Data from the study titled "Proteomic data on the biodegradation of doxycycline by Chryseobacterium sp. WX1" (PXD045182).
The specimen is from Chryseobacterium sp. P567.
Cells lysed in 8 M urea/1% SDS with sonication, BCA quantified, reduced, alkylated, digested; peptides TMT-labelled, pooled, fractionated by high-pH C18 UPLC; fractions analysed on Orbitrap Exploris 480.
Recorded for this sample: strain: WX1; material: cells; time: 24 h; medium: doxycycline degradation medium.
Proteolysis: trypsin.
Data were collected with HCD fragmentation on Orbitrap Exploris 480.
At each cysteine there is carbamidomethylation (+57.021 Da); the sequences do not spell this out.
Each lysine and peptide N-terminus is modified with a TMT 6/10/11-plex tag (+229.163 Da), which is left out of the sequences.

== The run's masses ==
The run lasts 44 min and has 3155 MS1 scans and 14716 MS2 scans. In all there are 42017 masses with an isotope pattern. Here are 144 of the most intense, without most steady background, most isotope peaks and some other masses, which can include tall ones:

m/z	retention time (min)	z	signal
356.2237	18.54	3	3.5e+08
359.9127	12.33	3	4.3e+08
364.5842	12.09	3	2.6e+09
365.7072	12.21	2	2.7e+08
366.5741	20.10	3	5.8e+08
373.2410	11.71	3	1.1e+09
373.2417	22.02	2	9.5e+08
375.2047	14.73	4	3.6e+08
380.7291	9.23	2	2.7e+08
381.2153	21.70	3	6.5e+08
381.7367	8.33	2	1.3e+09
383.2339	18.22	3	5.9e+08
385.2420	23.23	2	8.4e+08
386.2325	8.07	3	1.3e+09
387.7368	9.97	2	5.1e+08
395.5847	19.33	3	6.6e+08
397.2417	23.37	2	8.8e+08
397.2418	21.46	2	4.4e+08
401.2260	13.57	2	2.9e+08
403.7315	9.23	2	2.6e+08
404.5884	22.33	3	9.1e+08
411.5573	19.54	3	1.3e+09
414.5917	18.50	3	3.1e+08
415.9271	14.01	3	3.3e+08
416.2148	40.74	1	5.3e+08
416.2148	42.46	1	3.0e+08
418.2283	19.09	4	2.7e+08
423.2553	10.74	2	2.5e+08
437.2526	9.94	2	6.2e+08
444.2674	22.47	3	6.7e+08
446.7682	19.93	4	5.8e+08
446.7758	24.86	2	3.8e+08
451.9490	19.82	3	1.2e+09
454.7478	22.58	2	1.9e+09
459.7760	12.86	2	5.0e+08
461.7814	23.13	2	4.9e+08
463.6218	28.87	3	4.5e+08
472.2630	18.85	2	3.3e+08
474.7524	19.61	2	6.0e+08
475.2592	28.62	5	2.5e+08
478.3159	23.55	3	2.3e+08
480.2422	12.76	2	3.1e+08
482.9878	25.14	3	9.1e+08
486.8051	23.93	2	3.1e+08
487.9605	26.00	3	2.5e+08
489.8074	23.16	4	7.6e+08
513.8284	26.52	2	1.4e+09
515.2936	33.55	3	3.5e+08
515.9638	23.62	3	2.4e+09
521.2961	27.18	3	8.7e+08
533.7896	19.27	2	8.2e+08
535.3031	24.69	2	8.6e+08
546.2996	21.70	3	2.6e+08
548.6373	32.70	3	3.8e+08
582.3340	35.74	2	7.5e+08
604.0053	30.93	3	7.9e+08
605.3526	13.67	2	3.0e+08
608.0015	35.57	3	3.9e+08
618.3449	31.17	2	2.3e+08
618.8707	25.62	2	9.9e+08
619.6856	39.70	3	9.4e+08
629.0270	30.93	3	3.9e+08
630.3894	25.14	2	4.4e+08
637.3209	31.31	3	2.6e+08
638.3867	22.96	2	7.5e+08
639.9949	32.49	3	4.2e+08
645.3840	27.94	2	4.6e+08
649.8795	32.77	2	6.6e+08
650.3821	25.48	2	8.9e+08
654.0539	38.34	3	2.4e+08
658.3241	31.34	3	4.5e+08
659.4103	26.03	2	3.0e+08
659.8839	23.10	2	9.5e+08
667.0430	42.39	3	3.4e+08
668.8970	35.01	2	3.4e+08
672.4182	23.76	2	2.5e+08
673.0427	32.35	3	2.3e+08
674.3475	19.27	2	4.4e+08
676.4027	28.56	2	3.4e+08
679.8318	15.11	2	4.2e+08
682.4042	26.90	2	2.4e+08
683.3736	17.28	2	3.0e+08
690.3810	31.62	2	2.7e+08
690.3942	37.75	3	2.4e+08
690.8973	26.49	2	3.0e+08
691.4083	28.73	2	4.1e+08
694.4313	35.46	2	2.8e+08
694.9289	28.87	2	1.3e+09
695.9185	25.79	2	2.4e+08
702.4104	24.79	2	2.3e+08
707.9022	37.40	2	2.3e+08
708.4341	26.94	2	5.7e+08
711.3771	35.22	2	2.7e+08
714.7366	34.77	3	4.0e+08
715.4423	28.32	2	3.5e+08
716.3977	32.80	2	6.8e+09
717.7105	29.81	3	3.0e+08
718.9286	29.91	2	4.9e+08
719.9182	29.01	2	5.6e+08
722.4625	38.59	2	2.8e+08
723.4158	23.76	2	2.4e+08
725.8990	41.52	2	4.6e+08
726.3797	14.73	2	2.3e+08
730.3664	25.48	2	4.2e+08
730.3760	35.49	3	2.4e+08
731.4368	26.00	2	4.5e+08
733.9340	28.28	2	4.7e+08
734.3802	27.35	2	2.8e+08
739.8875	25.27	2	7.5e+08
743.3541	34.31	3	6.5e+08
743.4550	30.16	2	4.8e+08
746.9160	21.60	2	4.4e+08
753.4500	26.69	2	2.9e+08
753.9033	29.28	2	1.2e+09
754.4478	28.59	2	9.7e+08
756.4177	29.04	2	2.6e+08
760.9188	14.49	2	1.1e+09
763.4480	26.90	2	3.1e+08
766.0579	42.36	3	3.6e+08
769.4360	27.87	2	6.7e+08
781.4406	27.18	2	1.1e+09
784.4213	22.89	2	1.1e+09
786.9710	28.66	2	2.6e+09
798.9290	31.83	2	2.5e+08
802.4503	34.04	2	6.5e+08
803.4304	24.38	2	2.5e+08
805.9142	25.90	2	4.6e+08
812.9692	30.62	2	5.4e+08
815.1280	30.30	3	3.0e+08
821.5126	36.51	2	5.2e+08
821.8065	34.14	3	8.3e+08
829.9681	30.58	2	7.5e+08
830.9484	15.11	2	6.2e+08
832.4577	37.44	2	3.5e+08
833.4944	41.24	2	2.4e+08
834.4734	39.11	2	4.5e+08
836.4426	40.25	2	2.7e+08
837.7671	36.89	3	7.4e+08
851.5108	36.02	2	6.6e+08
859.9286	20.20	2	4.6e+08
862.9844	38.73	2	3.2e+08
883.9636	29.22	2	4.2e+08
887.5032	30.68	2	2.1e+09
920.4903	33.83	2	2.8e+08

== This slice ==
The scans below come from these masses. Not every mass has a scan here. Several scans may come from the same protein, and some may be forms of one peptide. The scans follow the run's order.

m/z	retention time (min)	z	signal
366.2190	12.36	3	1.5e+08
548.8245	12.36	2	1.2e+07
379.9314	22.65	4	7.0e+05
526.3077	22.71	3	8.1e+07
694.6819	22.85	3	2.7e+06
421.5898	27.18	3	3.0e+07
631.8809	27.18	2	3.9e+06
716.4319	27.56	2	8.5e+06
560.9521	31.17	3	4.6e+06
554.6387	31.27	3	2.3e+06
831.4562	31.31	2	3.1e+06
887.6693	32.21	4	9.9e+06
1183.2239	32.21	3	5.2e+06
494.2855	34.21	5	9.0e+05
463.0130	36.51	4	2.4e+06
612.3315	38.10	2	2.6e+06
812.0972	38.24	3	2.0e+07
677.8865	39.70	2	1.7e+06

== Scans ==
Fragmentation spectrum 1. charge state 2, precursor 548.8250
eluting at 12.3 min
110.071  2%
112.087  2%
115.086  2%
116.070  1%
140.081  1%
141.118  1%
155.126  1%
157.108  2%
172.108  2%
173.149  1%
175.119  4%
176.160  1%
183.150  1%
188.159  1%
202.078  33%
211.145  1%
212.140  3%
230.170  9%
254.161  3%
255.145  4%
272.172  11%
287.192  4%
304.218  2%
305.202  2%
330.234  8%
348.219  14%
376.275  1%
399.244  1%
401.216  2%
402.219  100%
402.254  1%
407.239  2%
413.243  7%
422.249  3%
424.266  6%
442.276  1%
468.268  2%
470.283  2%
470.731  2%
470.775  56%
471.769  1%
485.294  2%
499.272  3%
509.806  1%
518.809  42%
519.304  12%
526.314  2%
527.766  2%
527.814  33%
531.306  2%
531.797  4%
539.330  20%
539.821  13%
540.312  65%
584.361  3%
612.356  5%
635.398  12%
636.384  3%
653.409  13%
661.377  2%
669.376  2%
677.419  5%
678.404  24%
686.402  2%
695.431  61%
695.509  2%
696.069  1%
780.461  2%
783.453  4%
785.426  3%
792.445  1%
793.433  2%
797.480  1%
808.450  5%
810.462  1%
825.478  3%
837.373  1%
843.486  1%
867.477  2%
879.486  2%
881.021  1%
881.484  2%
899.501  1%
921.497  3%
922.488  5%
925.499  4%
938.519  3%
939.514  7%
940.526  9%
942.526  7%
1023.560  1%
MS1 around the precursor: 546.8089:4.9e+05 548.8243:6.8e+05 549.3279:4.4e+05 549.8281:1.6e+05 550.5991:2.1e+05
Assigned peaks:
m/z 112.087: immonium R-NH3
m/z 157.108: y1-H2O
m/z 175.119: y1
m/z 183.150: PI-CO internal
m/z 211.145: PI internal
m/z 230.170: tag ion
m/z 254.161: y2-H2O
m/z 255.145: y2-NH3
m/z 272.172: y2
m/z 287.192: b1
m/z 348.219: y6 2+
m/z 402.219: b2
m/z 413.243: b6 2+
m/z 424.266: PIGR internal
m/z 468.268: y4-NH3
m/z 485.294: y4
m/z 499.272: b3
m/z 539.821: p-H2O 2+
m/z 540.312: p-NH3 2+
m/z 584.361: a4
m/z 612.356: b4
m/z 669.376: b5
m/z 678.404: y6-NH3
m/z 695.431: y6
m/z 792.445: y7-H2O
m/z 793.433: y7-NH3
m/z 797.480: a6
m/z 808.450: b6-NH3
m/z 810.462: y7
m/z 825.478: b6
Peptide call: GDPIGRPR (0.99)
Source protein: Citrate synthase (EG352_17360, A0A1Z3W7E1, Chryseobacterium indologenes)

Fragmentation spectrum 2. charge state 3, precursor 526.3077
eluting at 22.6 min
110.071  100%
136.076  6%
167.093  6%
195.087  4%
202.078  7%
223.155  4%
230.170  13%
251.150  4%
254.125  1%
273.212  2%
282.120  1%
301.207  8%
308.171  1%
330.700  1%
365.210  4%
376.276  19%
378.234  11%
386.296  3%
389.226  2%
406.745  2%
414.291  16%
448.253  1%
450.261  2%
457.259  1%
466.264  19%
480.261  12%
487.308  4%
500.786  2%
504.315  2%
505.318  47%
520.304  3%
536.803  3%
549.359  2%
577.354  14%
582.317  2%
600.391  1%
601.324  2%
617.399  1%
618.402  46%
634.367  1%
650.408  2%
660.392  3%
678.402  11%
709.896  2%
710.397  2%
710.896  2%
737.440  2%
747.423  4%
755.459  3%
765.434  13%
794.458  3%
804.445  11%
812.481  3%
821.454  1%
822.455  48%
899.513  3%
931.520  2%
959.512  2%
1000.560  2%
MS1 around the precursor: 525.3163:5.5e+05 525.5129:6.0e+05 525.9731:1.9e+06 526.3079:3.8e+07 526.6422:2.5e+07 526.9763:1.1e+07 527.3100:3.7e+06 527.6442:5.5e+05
Assigned peaks:
m/z 110.071: immonium H
m/z 136.076: immonium Y
m/z 167.093: GH-CO internal
m/z 195.087: GH internal
m/z 223.155: HL-CO internal
m/z 230.170: tag ion
m/z 251.150: HL internal
m/z 273.212: a1
m/z 282.120: SGH internal
m/z 301.207: b1
m/z 308.171: GHL internal
m/z 376.276: y1
m/z 378.234: y4 2+
m/z 386.296: a2
m/z 406.745: y5 2+
m/z 414.291: b2
m/z 450.261: y6 2+
m/z 480.261: b7 2+
m/z 487.308: y2-H2O
m/z 500.786: y7 2+
m/z 505.318: y2
m/z 520.304: p-H2O 3+
m/z 536.803: b8 2+
m/z 549.359: a3
m/z 577.354: b3
m/z 582.317: y8 2+
m/z 600.391: y3-H2O
m/z 601.324: b9 2+
m/z 618.402: y3
m/z 650.408: a4
m/z 660.392: b4-H2O
m/z 678.402: b4
m/z 737.440: a5
m/z 747.423: b5-H2O
m/z 755.459: y4
m/z 765.434: b5
m/z 794.458: a6
m/z 804.445: b6-H2O
m/z 812.481: y5
m/z 822.455: b6
m/z 899.513: y6
m/z 931.520: a7
m/z 959.512: b7
m/z 1000.560: y7
Peptide call: AIYTSGHLEK (0.99)
Source protein: Glucokinase (EU348_16205, A0A411DQJ4, Chryseobacterium indologenes)

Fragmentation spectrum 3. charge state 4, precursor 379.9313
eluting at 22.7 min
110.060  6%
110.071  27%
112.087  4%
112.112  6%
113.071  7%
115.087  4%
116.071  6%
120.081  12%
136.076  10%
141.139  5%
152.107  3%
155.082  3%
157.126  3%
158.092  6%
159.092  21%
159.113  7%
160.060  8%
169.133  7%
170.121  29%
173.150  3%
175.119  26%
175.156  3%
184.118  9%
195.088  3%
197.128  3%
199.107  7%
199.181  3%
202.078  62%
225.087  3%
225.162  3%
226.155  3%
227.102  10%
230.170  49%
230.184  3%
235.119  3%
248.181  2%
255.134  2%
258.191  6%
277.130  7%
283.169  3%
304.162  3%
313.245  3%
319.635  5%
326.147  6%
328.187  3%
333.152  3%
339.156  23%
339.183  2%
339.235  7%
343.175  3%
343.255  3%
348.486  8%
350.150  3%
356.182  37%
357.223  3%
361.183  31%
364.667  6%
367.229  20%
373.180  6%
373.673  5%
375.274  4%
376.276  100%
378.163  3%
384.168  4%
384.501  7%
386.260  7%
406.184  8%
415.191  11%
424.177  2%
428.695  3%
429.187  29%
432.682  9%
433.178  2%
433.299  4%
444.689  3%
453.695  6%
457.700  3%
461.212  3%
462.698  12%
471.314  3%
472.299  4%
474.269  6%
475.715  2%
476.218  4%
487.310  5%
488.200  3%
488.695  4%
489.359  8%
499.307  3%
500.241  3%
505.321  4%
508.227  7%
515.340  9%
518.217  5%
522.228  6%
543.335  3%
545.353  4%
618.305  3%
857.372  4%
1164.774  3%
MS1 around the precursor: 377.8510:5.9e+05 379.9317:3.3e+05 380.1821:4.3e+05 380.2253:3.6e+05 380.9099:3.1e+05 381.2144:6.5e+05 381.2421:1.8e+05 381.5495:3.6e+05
Assigned peaks:
m/z 110.071: immonium H
m/z 112.087: immonium R-NH3
m/z 158.092: y1-NH3
m/z 159.092: immonium W
m/z 175.119: y1
m/z 184.118: b1 2+
m/z 230.170: tag ion
m/z 304.162: y2
m/z 339.235: a1
m/z 343.175: y3-H2O
m/z 361.183: y3
m/z 364.667: b4 2+
m/z 367.229: b1
m/z 429.187: b5 2+
m/z 474.269: y4
m/z 518.217: y8-H2O 2+
m/z 522.228: b6 2+
m/z 857.372: b5
Peptide call: HPEPEWLGER, carrying a calcium ion in place of two protons (+37.947 Da) at an undetermined site (0.90)
Source protein: Glucokinase (EU348_16205, A0A411DQJ4, Chryseobacterium indologenes)

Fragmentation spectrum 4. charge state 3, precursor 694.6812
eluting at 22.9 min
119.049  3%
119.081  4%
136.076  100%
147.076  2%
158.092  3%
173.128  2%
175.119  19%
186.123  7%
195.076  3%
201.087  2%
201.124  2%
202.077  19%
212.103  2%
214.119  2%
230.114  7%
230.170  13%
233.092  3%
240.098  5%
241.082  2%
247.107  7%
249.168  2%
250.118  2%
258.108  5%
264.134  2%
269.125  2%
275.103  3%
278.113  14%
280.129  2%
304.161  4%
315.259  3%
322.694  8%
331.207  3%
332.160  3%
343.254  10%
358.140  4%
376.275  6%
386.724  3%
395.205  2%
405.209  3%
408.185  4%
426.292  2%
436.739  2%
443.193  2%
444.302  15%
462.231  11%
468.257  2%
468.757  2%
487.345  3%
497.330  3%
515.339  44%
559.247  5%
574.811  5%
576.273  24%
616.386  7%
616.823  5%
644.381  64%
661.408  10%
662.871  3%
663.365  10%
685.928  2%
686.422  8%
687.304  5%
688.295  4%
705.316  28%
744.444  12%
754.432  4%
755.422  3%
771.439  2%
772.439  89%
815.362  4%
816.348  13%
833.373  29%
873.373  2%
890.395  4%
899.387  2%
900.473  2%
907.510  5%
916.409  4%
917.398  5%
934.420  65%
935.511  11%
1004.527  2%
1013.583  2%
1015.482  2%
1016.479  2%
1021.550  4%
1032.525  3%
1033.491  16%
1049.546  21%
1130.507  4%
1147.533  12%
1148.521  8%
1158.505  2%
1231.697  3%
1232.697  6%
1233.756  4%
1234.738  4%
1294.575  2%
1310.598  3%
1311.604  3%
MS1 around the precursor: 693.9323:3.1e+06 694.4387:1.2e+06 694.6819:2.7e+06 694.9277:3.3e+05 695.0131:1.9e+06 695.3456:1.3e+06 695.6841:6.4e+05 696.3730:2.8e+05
Assigned peaks:
m/z 136.076: immonium Y
m/z 158.092: y1-NH3
m/z 173.128: VT-CO internal
m/z 175.119: y1
m/z 186.123: NV-CO internal
m/z 201.087: AE internal
m/z 201.124: VT internal
m/z 212.103: TQ-H2O internal
m/z 214.119: NV internal
m/z 230.114: TQ internal
m/z 230.170: tag ion
m/z 240.098: EQ-H2O internal
m/z 250.118: YN-CO internal
m/z 258.108: EQ internal
m/z 278.113: YN internal
m/z 280.129: y5-NH3 2+
m/z 304.161: y2
m/z 315.259: a1
m/z 343.254: b1
m/z 405.209: y3
m/z 408.185: y7-H2O 2+
m/z 426.292: b2-H2O
m/z 444.302: b2
m/z 462.231: y4
m/z 487.345: a3
m/z 497.330: b3-H2O
m/z 515.339: b3
m/z 559.247: y5-NH3
m/z 576.273: y5
m/z 616.386: a4
m/z 644.381: b4
m/z 687.304: y6-H2O
m/z 688.295: y6-NH3
m/z 705.316: y6
m/z 744.444: a5
m/z 754.432: b5-H2O
m/z 772.439: b5
m/z 815.362: y7-H2O
m/z 816.348: y7-NH3
m/z 833.373: y7
m/z 907.510: a6
m/z 916.409: y8-H2O
m/z 917.398: y8-NH3
m/z 934.420: y8
m/z 935.511: b6
m/z 1015.482: y9-H2O
m/z 1016.479: y9-H2O 13C
m/z 1021.550: a7
m/z 1032.525: b7-NH3
m/z 1033.491: y9
m/z 1049.546: b7
m/z 1130.507: y10-NH3
m/z 1147.533: y10
m/z 1310.598: y11
m/z 1311.604: y11 13C
Peptide call: LTAEQYNVTQENGTER (0.99)
Source protein: Multifunctional fusion protein (msrB, A0A411DLF3, Chryseobacterium indologenes)

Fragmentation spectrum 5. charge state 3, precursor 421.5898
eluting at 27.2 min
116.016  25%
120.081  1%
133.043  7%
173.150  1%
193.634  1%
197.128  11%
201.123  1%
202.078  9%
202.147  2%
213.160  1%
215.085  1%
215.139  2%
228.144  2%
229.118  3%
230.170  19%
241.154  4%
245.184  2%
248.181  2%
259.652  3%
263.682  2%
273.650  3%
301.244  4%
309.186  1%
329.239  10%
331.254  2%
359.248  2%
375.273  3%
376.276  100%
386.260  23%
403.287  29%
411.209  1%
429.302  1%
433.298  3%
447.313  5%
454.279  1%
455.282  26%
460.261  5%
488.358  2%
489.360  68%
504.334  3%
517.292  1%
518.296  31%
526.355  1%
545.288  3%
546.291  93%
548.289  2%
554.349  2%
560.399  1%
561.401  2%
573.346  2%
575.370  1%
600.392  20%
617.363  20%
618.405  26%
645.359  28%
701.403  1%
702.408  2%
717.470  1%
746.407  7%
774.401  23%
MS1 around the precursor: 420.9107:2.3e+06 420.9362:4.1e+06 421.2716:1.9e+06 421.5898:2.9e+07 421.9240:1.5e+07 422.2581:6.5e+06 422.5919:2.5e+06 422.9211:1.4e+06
Assigned peaks:
m/z 133.043: immonium C(cam)
m/z 201.123: VE-CO internal
m/z 229.118: VE internal
m/z 230.170: tag ion
m/z 245.184: y2 2+
m/z 301.244: a1
m/z 329.239: b1
m/z 359.248: y1-NH3
m/z 376.276: y1
m/z 386.260: b2
m/z 489.360: y2
m/z 518.296: a3
m/z 546.291: b3
m/z 600.392: y3-H2O
m/z 617.363: a4
m/z 618.405: y3
m/z 645.359: b4
m/z 717.470: y4
m/z 746.407: a5
m/z 774.401: b5
Peptide call: VGCVEIK (0.98)
Source protein: Superoxide dismutase family protein (EU348_19070, A0A411DS59, Chryseobacterium indologenes)

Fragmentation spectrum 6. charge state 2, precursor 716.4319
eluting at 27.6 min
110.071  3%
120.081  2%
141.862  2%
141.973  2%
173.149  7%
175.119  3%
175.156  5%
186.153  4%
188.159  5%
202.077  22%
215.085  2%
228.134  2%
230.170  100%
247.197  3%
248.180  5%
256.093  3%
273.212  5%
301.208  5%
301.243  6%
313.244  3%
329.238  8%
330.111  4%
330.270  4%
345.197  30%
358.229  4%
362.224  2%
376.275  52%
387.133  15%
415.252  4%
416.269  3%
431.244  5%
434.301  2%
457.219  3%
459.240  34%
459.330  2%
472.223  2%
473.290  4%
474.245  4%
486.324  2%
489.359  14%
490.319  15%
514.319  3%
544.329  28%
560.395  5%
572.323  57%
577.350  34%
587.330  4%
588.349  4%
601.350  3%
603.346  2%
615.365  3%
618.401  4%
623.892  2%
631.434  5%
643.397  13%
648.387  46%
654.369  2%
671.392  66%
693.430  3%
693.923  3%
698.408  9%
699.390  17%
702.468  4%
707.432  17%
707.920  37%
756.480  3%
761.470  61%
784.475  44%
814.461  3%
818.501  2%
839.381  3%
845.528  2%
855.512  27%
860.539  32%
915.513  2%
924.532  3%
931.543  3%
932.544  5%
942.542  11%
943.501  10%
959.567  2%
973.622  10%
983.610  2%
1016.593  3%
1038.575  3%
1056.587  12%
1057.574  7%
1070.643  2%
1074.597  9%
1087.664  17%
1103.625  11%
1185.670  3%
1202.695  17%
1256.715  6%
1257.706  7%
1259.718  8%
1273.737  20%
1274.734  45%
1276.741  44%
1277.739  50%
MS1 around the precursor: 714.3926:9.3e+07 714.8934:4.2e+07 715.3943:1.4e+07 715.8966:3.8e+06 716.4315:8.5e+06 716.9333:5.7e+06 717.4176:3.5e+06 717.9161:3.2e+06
Assigned peaks:
m/z 230.170: tag ion
m/z 301.243: a1
m/z 329.238: b1
m/z 376.275: y1
m/z 416.269: b2
m/z 473.290: b3
m/z 489.359: y2
m/z 587.330: b4
m/z 618.401: y3
m/z 707.432: p-H2O 2+
m/z 707.920: p-NH3 2+
m/z 814.461: b7
m/z 845.528: y6
m/z 915.513: a8
m/z 942.542: y7-NH3
m/z 943.501: b8
m/z 959.567: y7
m/z 1016.593: y8
m/z 1038.575: b9-H2O
m/z 1056.587: b9
m/z 1103.625: y9
Peptide call: VSGNGGLEIK (0.80)
Source protein: Glucokinase (EU348_16205, A0A411DQJ4, Chryseobacterium indologenes), if the peptide is right

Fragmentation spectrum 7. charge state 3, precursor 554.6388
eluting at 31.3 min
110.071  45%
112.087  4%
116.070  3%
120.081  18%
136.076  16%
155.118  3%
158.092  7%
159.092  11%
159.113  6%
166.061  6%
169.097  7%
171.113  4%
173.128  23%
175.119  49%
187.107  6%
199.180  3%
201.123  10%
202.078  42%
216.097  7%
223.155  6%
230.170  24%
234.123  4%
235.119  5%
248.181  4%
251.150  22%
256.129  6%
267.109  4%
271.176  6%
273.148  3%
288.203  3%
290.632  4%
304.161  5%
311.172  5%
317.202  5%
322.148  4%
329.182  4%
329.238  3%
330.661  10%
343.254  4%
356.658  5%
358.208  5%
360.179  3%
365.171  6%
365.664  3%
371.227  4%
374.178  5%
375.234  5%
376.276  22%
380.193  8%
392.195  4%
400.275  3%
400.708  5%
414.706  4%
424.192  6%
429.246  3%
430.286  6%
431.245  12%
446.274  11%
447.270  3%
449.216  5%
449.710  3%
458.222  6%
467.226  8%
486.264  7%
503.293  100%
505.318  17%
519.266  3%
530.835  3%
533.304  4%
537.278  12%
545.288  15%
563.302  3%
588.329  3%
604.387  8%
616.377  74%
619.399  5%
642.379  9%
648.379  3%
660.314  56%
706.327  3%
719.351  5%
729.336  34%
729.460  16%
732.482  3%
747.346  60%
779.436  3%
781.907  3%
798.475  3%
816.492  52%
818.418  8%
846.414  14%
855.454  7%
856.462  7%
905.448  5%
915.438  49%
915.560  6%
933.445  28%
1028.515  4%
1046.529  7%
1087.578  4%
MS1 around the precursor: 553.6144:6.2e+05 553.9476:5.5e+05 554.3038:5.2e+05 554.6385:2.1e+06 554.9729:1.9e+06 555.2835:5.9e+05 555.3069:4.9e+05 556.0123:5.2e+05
Assigned peaks:
m/z 112.087: immonium R-NH3
m/z 158.092: y1-NH3
m/z 159.113: SV-CO internal
m/z 169.097: SV-H2O internal
m/z 171.113: IG internal
m/z 173.128: SI-CO internal
m/z 175.119: y1
m/z 187.107: SV internal
m/z 201.123: SI internal
m/z 216.097: GAS internal
m/z 230.170: tag ion
m/z 271.176: y2-NH3
m/z 288.203: y2
m/z 317.202: b1
m/z 329.182: IGAS internal
m/z 358.208: y3-NH3
m/z 371.227: SIIG internal
m/z 375.234: y3
m/z 429.246: y4-NH3
m/z 431.245: b2
m/z 446.274: y4
m/z 486.264: y5-NH3
m/z 503.293: y5
m/z 545.288: b3
m/z 616.377: y6
m/z 660.314: b4
m/z 719.351: a5
m/z 729.336: b5-H2O
m/z 729.460: y7
m/z 747.346: b5
m/z 798.475: y8-H2O
m/z 816.492: y8
m/z 818.418: a6
m/z 846.414: b6
m/z 905.448: a7
m/z 915.438: b7-H2O
m/z 915.560: y9
m/z 933.445: b7
m/z 1028.515: b8-H2O
m/z 1046.529: b8
Peptide call: SNNDSVSIIGASLR (0.99)
Source protein: Glucokinase (EU348_16205, A0A411DQJ4, Chryseobacterium indologenes)

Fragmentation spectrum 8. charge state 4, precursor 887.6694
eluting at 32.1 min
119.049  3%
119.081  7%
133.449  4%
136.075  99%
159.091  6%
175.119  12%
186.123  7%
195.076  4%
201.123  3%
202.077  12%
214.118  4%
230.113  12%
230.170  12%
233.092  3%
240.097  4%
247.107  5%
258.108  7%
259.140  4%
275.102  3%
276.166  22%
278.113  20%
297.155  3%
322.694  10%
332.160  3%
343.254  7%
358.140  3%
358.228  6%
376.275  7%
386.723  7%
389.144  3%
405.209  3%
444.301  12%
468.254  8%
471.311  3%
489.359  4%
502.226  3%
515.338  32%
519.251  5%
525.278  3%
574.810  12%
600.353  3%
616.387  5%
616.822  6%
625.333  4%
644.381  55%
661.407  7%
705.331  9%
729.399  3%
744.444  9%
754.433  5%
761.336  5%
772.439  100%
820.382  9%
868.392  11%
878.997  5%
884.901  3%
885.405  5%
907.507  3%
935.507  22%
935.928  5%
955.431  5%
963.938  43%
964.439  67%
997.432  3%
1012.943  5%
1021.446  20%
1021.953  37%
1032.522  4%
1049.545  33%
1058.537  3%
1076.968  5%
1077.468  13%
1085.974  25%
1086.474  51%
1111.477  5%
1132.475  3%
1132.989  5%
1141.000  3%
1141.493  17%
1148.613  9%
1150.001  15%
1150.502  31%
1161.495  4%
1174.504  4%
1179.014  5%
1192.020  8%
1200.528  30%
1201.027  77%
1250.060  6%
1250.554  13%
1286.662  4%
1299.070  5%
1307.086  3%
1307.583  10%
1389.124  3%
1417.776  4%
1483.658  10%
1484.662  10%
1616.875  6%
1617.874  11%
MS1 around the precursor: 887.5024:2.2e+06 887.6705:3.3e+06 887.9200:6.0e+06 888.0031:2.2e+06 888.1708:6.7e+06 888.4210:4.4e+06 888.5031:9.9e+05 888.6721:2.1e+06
Compared with scan 4, this peptide measures about 1465.63 Da heavier. Recurring here: that scan's b1, b2, b3, b4, b5, b6, b7 and y1.
Assigned peaks:
m/z 136.075: immonium Y
m/z 159.091: immonium W
m/z 175.119: y1
m/z 186.123: NV-CO internal
m/z 201.123: VT internal
m/z 214.118: NV internal
m/z 230.113: TQ internal
m/z 230.170: tag ion
m/z 240.097: EQ-H2O internal
m/z 258.108: EQ internal
m/z 259.140: y2-NH3
m/z 276.166: y2
m/z 278.113: YN internal
m/z 343.254: b1
m/z 405.209: y3
m/z 444.301: b2
m/z 502.226: y4-NH3
m/z 515.338: b3
m/z 519.251: y4
m/z 616.387: a4
m/z 644.381: b4
m/z 705.331: y5
m/z 744.444: a5
m/z 754.433: b5-H2O
m/z 772.439: b5
m/z 820.382: y12 2+
m/z 868.392: y6
m/z 884.901: y13 2+
m/z 885.405: y13 2+ 13C
m/z 907.507: a6
m/z 935.507: b6
m/z 955.431: y15-NH3 2+
m/z 963.938: y15 2+
m/z 964.439: y15 2+ 13C
m/z 997.432: y7
m/z 1012.943: y16-NH3 2+
m/z 1021.446: y16 2+
m/z 1021.953: y16 2+ 13C
m/z 1032.522: b7-NH3
m/z 1049.545: b7
m/z 1076.968: y17-H2O 2+
m/z 1077.468: y17-NH3 2+
m/z 1085.974: y17 2+
m/z 1086.474: y17 2+ 13C
m/z 1111.477: y8
m/z 1141.000: y18-H2O 2+
m/z 1141.493: y18-NH3 2+
m/z 1148.613: b8
m/z 1150.001: y18 2+
m/z 1150.502: y18 2+ 13C
m/z 1192.020: y19-NH3 2+
m/z 1200.528: y19 2+
m/z 1201.027: y19 2+ 13C
m/z 1250.060: y20 2+
m/z 1250.554: y20 2+ 13C
m/z 1307.086: y21 2+
m/z 1307.583: y21 2+ 13C
m/z 1483.658: y11
m/z 1484.662: y11 13C
Peptide call: LTAEQYNVTQEN(deam)GTERPFQNEYWNETR (0.99)
Source protein: Multifunctional fusion protein (msrB, A0A411DLF3, Chryseobacterium indologenes)

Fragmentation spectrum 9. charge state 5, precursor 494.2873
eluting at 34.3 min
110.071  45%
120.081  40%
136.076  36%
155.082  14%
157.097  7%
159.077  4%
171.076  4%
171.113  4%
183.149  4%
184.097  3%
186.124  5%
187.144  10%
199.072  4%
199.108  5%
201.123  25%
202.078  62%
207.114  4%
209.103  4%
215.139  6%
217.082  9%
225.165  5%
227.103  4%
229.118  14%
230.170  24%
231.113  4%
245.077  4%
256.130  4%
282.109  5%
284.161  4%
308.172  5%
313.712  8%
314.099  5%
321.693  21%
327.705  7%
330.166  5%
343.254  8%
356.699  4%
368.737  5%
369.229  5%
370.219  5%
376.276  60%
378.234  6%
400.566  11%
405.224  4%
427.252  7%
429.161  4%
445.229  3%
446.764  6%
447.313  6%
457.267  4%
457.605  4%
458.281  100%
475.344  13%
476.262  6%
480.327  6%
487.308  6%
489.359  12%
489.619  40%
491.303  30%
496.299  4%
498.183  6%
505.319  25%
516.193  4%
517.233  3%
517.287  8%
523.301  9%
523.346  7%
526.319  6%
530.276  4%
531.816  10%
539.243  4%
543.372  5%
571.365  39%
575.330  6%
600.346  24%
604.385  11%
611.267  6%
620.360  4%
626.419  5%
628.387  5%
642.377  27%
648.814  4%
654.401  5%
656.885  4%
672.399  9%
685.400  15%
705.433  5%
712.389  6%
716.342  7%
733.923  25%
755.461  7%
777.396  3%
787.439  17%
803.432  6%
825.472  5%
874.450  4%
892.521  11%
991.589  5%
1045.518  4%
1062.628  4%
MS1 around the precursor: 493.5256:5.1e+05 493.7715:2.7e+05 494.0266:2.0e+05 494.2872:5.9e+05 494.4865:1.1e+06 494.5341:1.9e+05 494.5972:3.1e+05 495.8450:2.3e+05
Assigned peaks:
m/z 110.071: immonium H
m/z 155.082: PG internal
m/z 171.113: GI internal
m/z 187.144: IT-CO internal
m/z 199.072: TN(deam)-H2O internal
m/z 199.108: TP internal
m/z 201.123: DI-CO internal
m/z 209.103: HA internal
m/z 215.139: IT internal
m/z 217.082: TN(deam) internal
m/z 229.118: DI internal
m/z 230.170: tag ion
m/z 256.130: TPG internal
m/z 308.172: GIH internal
m/z 321.693: y3 2+
m/z 330.166: DIT internal
m/z 343.254: b1
m/z 369.229: y4-H2O 2+
m/z 376.276: y1
m/z 378.234: y4 2+
m/z 400.566: y8 3+
m/z 405.224: PGIH internal
m/z 445.229: HAVH internal
m/z 446.764: y5 2+
m/z 457.267: y10 3+
m/z 457.605: y10 3+ 13C
m/z 458.281: b2
m/z 476.262: PGIHA internal
m/z 487.308: y2-H2O
m/z 489.619: y11 3+
m/z 496.299: y6 2+
m/z 505.319: y2
m/z 523.301: y12 3+
m/z 531.816: y7 2+
m/z 543.372: a3
m/z 571.365: b3
m/z 575.330: PGIHAV internal
m/z 600.346: y8 2+
m/z 642.377: y3
m/z 654.401: b4-H2O
m/z 656.885: y9 2+
m/z 685.400: y10 2+
m/z 733.923: y11 2+
m/z 755.461: y4
m/z 787.439: b5
m/z 892.521: y5
m/z 991.589: y6
m/z 1062.628: y7
Peptide call: LDITN(deam)LTPGIHAVHIHEK (0.90)
Source protein: Superoxide dismutase family protein (EU348_19070, A0A411DS59, Chryseobacterium indologenes)

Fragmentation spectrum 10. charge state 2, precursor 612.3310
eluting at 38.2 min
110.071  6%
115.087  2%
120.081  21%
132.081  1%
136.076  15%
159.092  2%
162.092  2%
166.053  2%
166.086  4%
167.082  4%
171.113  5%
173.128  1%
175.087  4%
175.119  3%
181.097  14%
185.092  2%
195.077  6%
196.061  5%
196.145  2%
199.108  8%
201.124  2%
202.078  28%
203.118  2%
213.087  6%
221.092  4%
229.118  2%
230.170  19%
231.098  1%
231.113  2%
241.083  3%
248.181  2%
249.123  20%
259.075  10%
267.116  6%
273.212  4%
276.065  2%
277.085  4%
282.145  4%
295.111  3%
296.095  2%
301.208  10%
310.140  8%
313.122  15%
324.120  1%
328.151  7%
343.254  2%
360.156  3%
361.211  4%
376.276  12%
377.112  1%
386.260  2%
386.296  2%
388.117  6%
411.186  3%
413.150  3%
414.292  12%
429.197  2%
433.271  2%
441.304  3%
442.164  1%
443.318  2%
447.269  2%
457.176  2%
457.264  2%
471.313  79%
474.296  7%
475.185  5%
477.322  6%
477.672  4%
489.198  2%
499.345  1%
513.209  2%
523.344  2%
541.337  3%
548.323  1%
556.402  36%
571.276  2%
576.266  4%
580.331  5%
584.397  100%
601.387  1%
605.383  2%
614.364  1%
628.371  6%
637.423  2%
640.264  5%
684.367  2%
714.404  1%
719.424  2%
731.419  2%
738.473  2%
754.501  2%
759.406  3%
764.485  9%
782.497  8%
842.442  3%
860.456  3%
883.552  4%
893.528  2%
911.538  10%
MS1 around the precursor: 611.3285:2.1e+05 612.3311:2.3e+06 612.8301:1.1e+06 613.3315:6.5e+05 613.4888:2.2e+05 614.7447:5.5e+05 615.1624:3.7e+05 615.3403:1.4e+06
Assigned peaks:
m/z 120.081: immonium F
m/z 166.086: y1
m/z 171.113: LG internal
m/z 181.097: PT-H2O internal
m/z 199.108: PT internal
m/z 213.087: TE-H2O internal
m/z 230.170: tag ion
m/z 231.098: TE internal
m/z 249.123: y2-CH4SO
m/z 259.075: EM(ox)-H2O internal
m/z 273.212: a1
m/z 277.085: EM(ox) internal
m/z 295.111: y2-H2O
m/z 301.208: b1
m/z 310.140: PTE-H2O internal
m/z 313.122: y2
m/z 328.151: PTE internal
m/z 386.296: a2
m/z 414.292: b2
m/z 442.164: y3
m/z 443.318: a3
m/z 471.313: b3
m/z 475.185: PTEM(ox) internal
m/z 556.402: a4
m/z 576.266: y5-CH4SO
m/z 580.331: p-CH4SO 2+
m/z 584.397: b4
m/z 640.264: y5
m/z 754.501: a6
m/z 764.485: b6-H2O
m/z 782.497: b6
m/z 893.528: b7-H2O
m/z 911.538: b7
Peptide call: ALGIPTEM(ox)F (0.99)
Source protein: Citrate synthase (EG352_17360, A0A1Z3W7E1, Chryseobacterium indologenes)

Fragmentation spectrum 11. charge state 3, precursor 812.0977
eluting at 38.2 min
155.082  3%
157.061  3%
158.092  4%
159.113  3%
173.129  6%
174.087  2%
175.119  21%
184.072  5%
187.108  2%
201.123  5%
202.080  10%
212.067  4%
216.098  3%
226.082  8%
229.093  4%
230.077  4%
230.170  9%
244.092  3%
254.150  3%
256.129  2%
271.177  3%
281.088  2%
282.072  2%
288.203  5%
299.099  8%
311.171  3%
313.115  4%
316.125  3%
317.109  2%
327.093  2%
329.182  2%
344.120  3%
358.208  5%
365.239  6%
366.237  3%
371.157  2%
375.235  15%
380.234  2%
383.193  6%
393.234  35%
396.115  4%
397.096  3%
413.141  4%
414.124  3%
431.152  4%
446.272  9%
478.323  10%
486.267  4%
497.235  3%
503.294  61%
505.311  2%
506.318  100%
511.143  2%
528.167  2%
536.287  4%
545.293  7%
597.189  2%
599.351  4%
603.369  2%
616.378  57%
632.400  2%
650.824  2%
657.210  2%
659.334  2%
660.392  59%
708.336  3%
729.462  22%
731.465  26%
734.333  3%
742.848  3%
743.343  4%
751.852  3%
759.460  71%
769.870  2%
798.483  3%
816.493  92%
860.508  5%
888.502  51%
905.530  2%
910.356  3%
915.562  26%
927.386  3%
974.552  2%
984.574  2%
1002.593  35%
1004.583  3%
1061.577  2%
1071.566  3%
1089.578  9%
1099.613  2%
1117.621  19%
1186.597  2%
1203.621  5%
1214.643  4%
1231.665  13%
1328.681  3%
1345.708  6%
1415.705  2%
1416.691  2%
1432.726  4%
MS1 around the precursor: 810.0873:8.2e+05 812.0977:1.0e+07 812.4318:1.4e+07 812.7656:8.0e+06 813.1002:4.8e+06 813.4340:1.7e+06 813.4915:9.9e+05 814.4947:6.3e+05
Compared with scan 7, the neutral mass is about 772.38 Da heavier. The peaks in common include scan 7's y2, y3, y4, y5, y6, y7, y8 and y9. Moved by the same mass: scan 7's b1 to 1089.578 (b8 here), b2 to 1203.621 (b9 here).
Assigned peaks:
m/z 155.082: PG internal
m/z 158.092: y1-NH3
m/z 159.113: SV-CO internal
m/z 173.129: SI-CO internal
m/z 174.087: NS-CO internal
m/z 175.119: y1
m/z 184.072: NS-H2O internal
m/z 187.108: SV internal
m/z 201.123: SI internal
m/z 202.080: NS internal
m/z 216.098: GAS internal
m/z 226.082: EN-H2O internal
m/z 229.093: NN internal
m/z 230.077: ND internal
m/z 230.170: tag ion
m/z 244.092: EN internal
m/z 254.150: PGV internal
m/z 271.177: y2-NH3
m/z 288.203: y2
m/z 299.099: NDS-H2O internal
m/z 316.125: NSN internal
m/z 317.109: NDS internal
m/z 329.182: IGAS internal
m/z 344.120: NND internal
m/z 358.208: y3-NH3
m/z 375.235: y3
m/z 383.193: PGVE internal
m/z 393.234: b1
m/z 431.152: SNND internal
m/z 446.272: y4
m/z 478.323: a2
m/z 486.267: y5-NH3
m/z 497.235: PGVEN internal
m/z 503.294: y5
m/z 506.318: b2
m/z 599.351: y6-NH3
m/z 603.369: b3
m/z 616.378: y6
m/z 632.400: a4
m/z 660.392: b4
m/z 729.462: y7
m/z 731.465: a5
m/z 759.460: b5
m/z 798.483: y8-H2O
m/z 816.493: y8
m/z 860.508: a6
m/z 888.502: b6
m/z 915.562: y9
m/z 1002.593: y10
m/z 1061.577: a8
m/z 1071.566: b8-H2O
m/z 1089.578: b8
m/z 1099.613: y11-H2O
m/z 1117.621: y11
m/z 1186.597: b9-NH3
m/z 1203.621: b9
m/z 1214.643: y12-NH3
m/z 1231.665: y12
m/z 1328.681: y13-NH3
m/z 1345.708: y13
m/z 1415.705: y14-NH3
Peptide call: YLPGVENSNNDSVSIIGASLR (0.99)
Source protein: Glucokinase (EU348_16205, A0A411DQJ4, Chryseobacterium indologenes)

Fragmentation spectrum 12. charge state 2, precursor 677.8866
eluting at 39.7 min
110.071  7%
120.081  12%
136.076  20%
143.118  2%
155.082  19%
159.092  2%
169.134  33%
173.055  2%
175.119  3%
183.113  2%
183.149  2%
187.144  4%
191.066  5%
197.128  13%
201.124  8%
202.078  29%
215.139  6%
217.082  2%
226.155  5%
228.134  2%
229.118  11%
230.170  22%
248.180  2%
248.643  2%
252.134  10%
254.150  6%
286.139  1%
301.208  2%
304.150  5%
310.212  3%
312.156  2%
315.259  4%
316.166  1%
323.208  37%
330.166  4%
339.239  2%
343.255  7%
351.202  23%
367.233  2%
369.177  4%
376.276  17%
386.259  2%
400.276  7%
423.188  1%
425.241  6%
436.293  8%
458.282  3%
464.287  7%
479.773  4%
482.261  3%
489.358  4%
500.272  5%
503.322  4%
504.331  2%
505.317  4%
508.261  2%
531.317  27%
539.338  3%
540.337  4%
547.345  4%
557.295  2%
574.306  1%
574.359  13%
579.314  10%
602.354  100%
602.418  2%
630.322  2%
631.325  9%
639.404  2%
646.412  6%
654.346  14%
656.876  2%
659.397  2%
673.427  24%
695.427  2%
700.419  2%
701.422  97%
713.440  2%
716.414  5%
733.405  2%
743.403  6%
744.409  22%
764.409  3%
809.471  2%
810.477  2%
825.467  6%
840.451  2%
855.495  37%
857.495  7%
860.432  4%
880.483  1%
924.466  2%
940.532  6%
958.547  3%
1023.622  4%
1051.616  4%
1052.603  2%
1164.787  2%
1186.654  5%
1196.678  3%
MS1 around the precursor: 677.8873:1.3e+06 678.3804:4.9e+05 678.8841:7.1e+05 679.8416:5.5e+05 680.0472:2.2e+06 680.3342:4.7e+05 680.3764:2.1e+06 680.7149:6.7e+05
Assigned peaks:
m/z 173.055: y2-H2O
m/z 191.066: y2
m/z 230.170: tag ion
m/z 252.134: PGP internal
m/z 254.150: VPG internal
m/z 286.139: y3-H2O
m/z 304.150: y3
m/z 310.212: PVL internal
m/z 315.259: a1
m/z 343.255: b1
m/z 351.202: VPGP internal
m/z 367.233: GPVL internal
m/z 400.276: b2
m/z 425.241: PVLD internal
m/z 464.287: PGPVL internal
m/z 482.261: y5-H2O
m/z 500.272: y5
m/z 503.322: a3
m/z 531.317: b3
m/z 557.295: y6
m/z 574.359: a4
m/z 579.314: PGPVLD internal
m/z 602.354: b4
m/z 654.346: y7
m/z 673.427: a5
m/z 701.422: b5
m/z 855.495: b7
m/z 1023.622: a9
m/z 1051.616: b9
Peptide call: LGMAVPGPVLDG (0.99)
Source protein: Glucokinase (EU348_16205, A0A411DQJ4, Chryseobacterium indologenes)

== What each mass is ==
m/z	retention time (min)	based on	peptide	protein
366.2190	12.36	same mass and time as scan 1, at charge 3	GDPIGRPR	Citrate synthase (A0A1Z3W7E1)
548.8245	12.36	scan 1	GDPIGRPR	Citrate synthase (A0A1Z3W7E1)
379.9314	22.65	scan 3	HPEPEWLGER, carrying a calcium ion in place of two protons (+37.947 Da) at an undetermined site	Glucokinase (A0A411DQJ4)
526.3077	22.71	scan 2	AIYTSGHLEK	Glucokinase (A0A411DQJ4)
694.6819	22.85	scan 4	LTAEQYNVTQENGTER	msrB
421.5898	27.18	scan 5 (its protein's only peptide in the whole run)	VGCVEIK	Superoxide dismutase family protein (A0A411DS59) (rests on one peptide)
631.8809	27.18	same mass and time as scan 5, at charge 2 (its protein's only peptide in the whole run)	VGCVEIK	Superoxide dismutase family protein (A0A411DS59) (rests on one peptide)
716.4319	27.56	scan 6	VSGNGGLEIK (uncertain)	Glucokinase (A0A411DQJ4), if the peptide is right
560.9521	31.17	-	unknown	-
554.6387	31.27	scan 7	SNNDSVSIIGASLR	Glucokinase (A0A411DQJ4)
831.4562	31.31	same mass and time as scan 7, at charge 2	SNNDSVSIIGASLR	Glucokinase (A0A411DQJ4)
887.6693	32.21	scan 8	LTAEQYNVTQEN(deam)GTERPFQNEYWNETR	msrB
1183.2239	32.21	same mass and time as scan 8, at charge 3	LTAEQYNVTQEN(deam)GTERPFQNEYWNETR	msrB
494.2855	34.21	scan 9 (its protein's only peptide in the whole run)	LDITN(deam)LTPGIHAVHIHEK	Superoxide dismutase family protein (A0A411DS59) (rests on one peptide)
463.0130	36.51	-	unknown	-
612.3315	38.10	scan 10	ALGIPTEM(ox)F	Citrate synthase (A0A1Z3W7E1)
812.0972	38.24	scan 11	YLPGVENSNNDSVSIIGASLR	Glucokinase (A0A411DQJ4)
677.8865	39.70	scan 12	LGMAVPGPVLDG	Glucokinase (A0A411DQJ4)

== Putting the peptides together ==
- Scans 1 and 10: 2 peptides of Citrate synthase (EG352_17360, A0A1Z3W7E1, Chryseobacterium indologenes). These scans cover residues 373-381 and 404-411 of its 428 residues.
- Scans 2, 3, 7, 11 and 12: 5 peptides of Glucokinase (EU348_16205, A0A411DQJ4, Chryseobacterium indologenes). These scans cover residues 10-30, 81-92, 140-149 and 230-239 of its 349 residues. Scan 6 may belong here too.
- Scans 4 and 8: 2 peptides of Multifunctional fusion protein (msrB, A0A411DLF3, Chryseobacterium indologenes). These scans cover residues 231-257 of its 365 residues.
- Scans 5 and 9: 2 peptides of Superoxide dismutase family protein (EU348_19070, A0A411DS59, Chryseobacterium indologenes). These scans cover residues 52-69 and 161-167 of its 167 residues.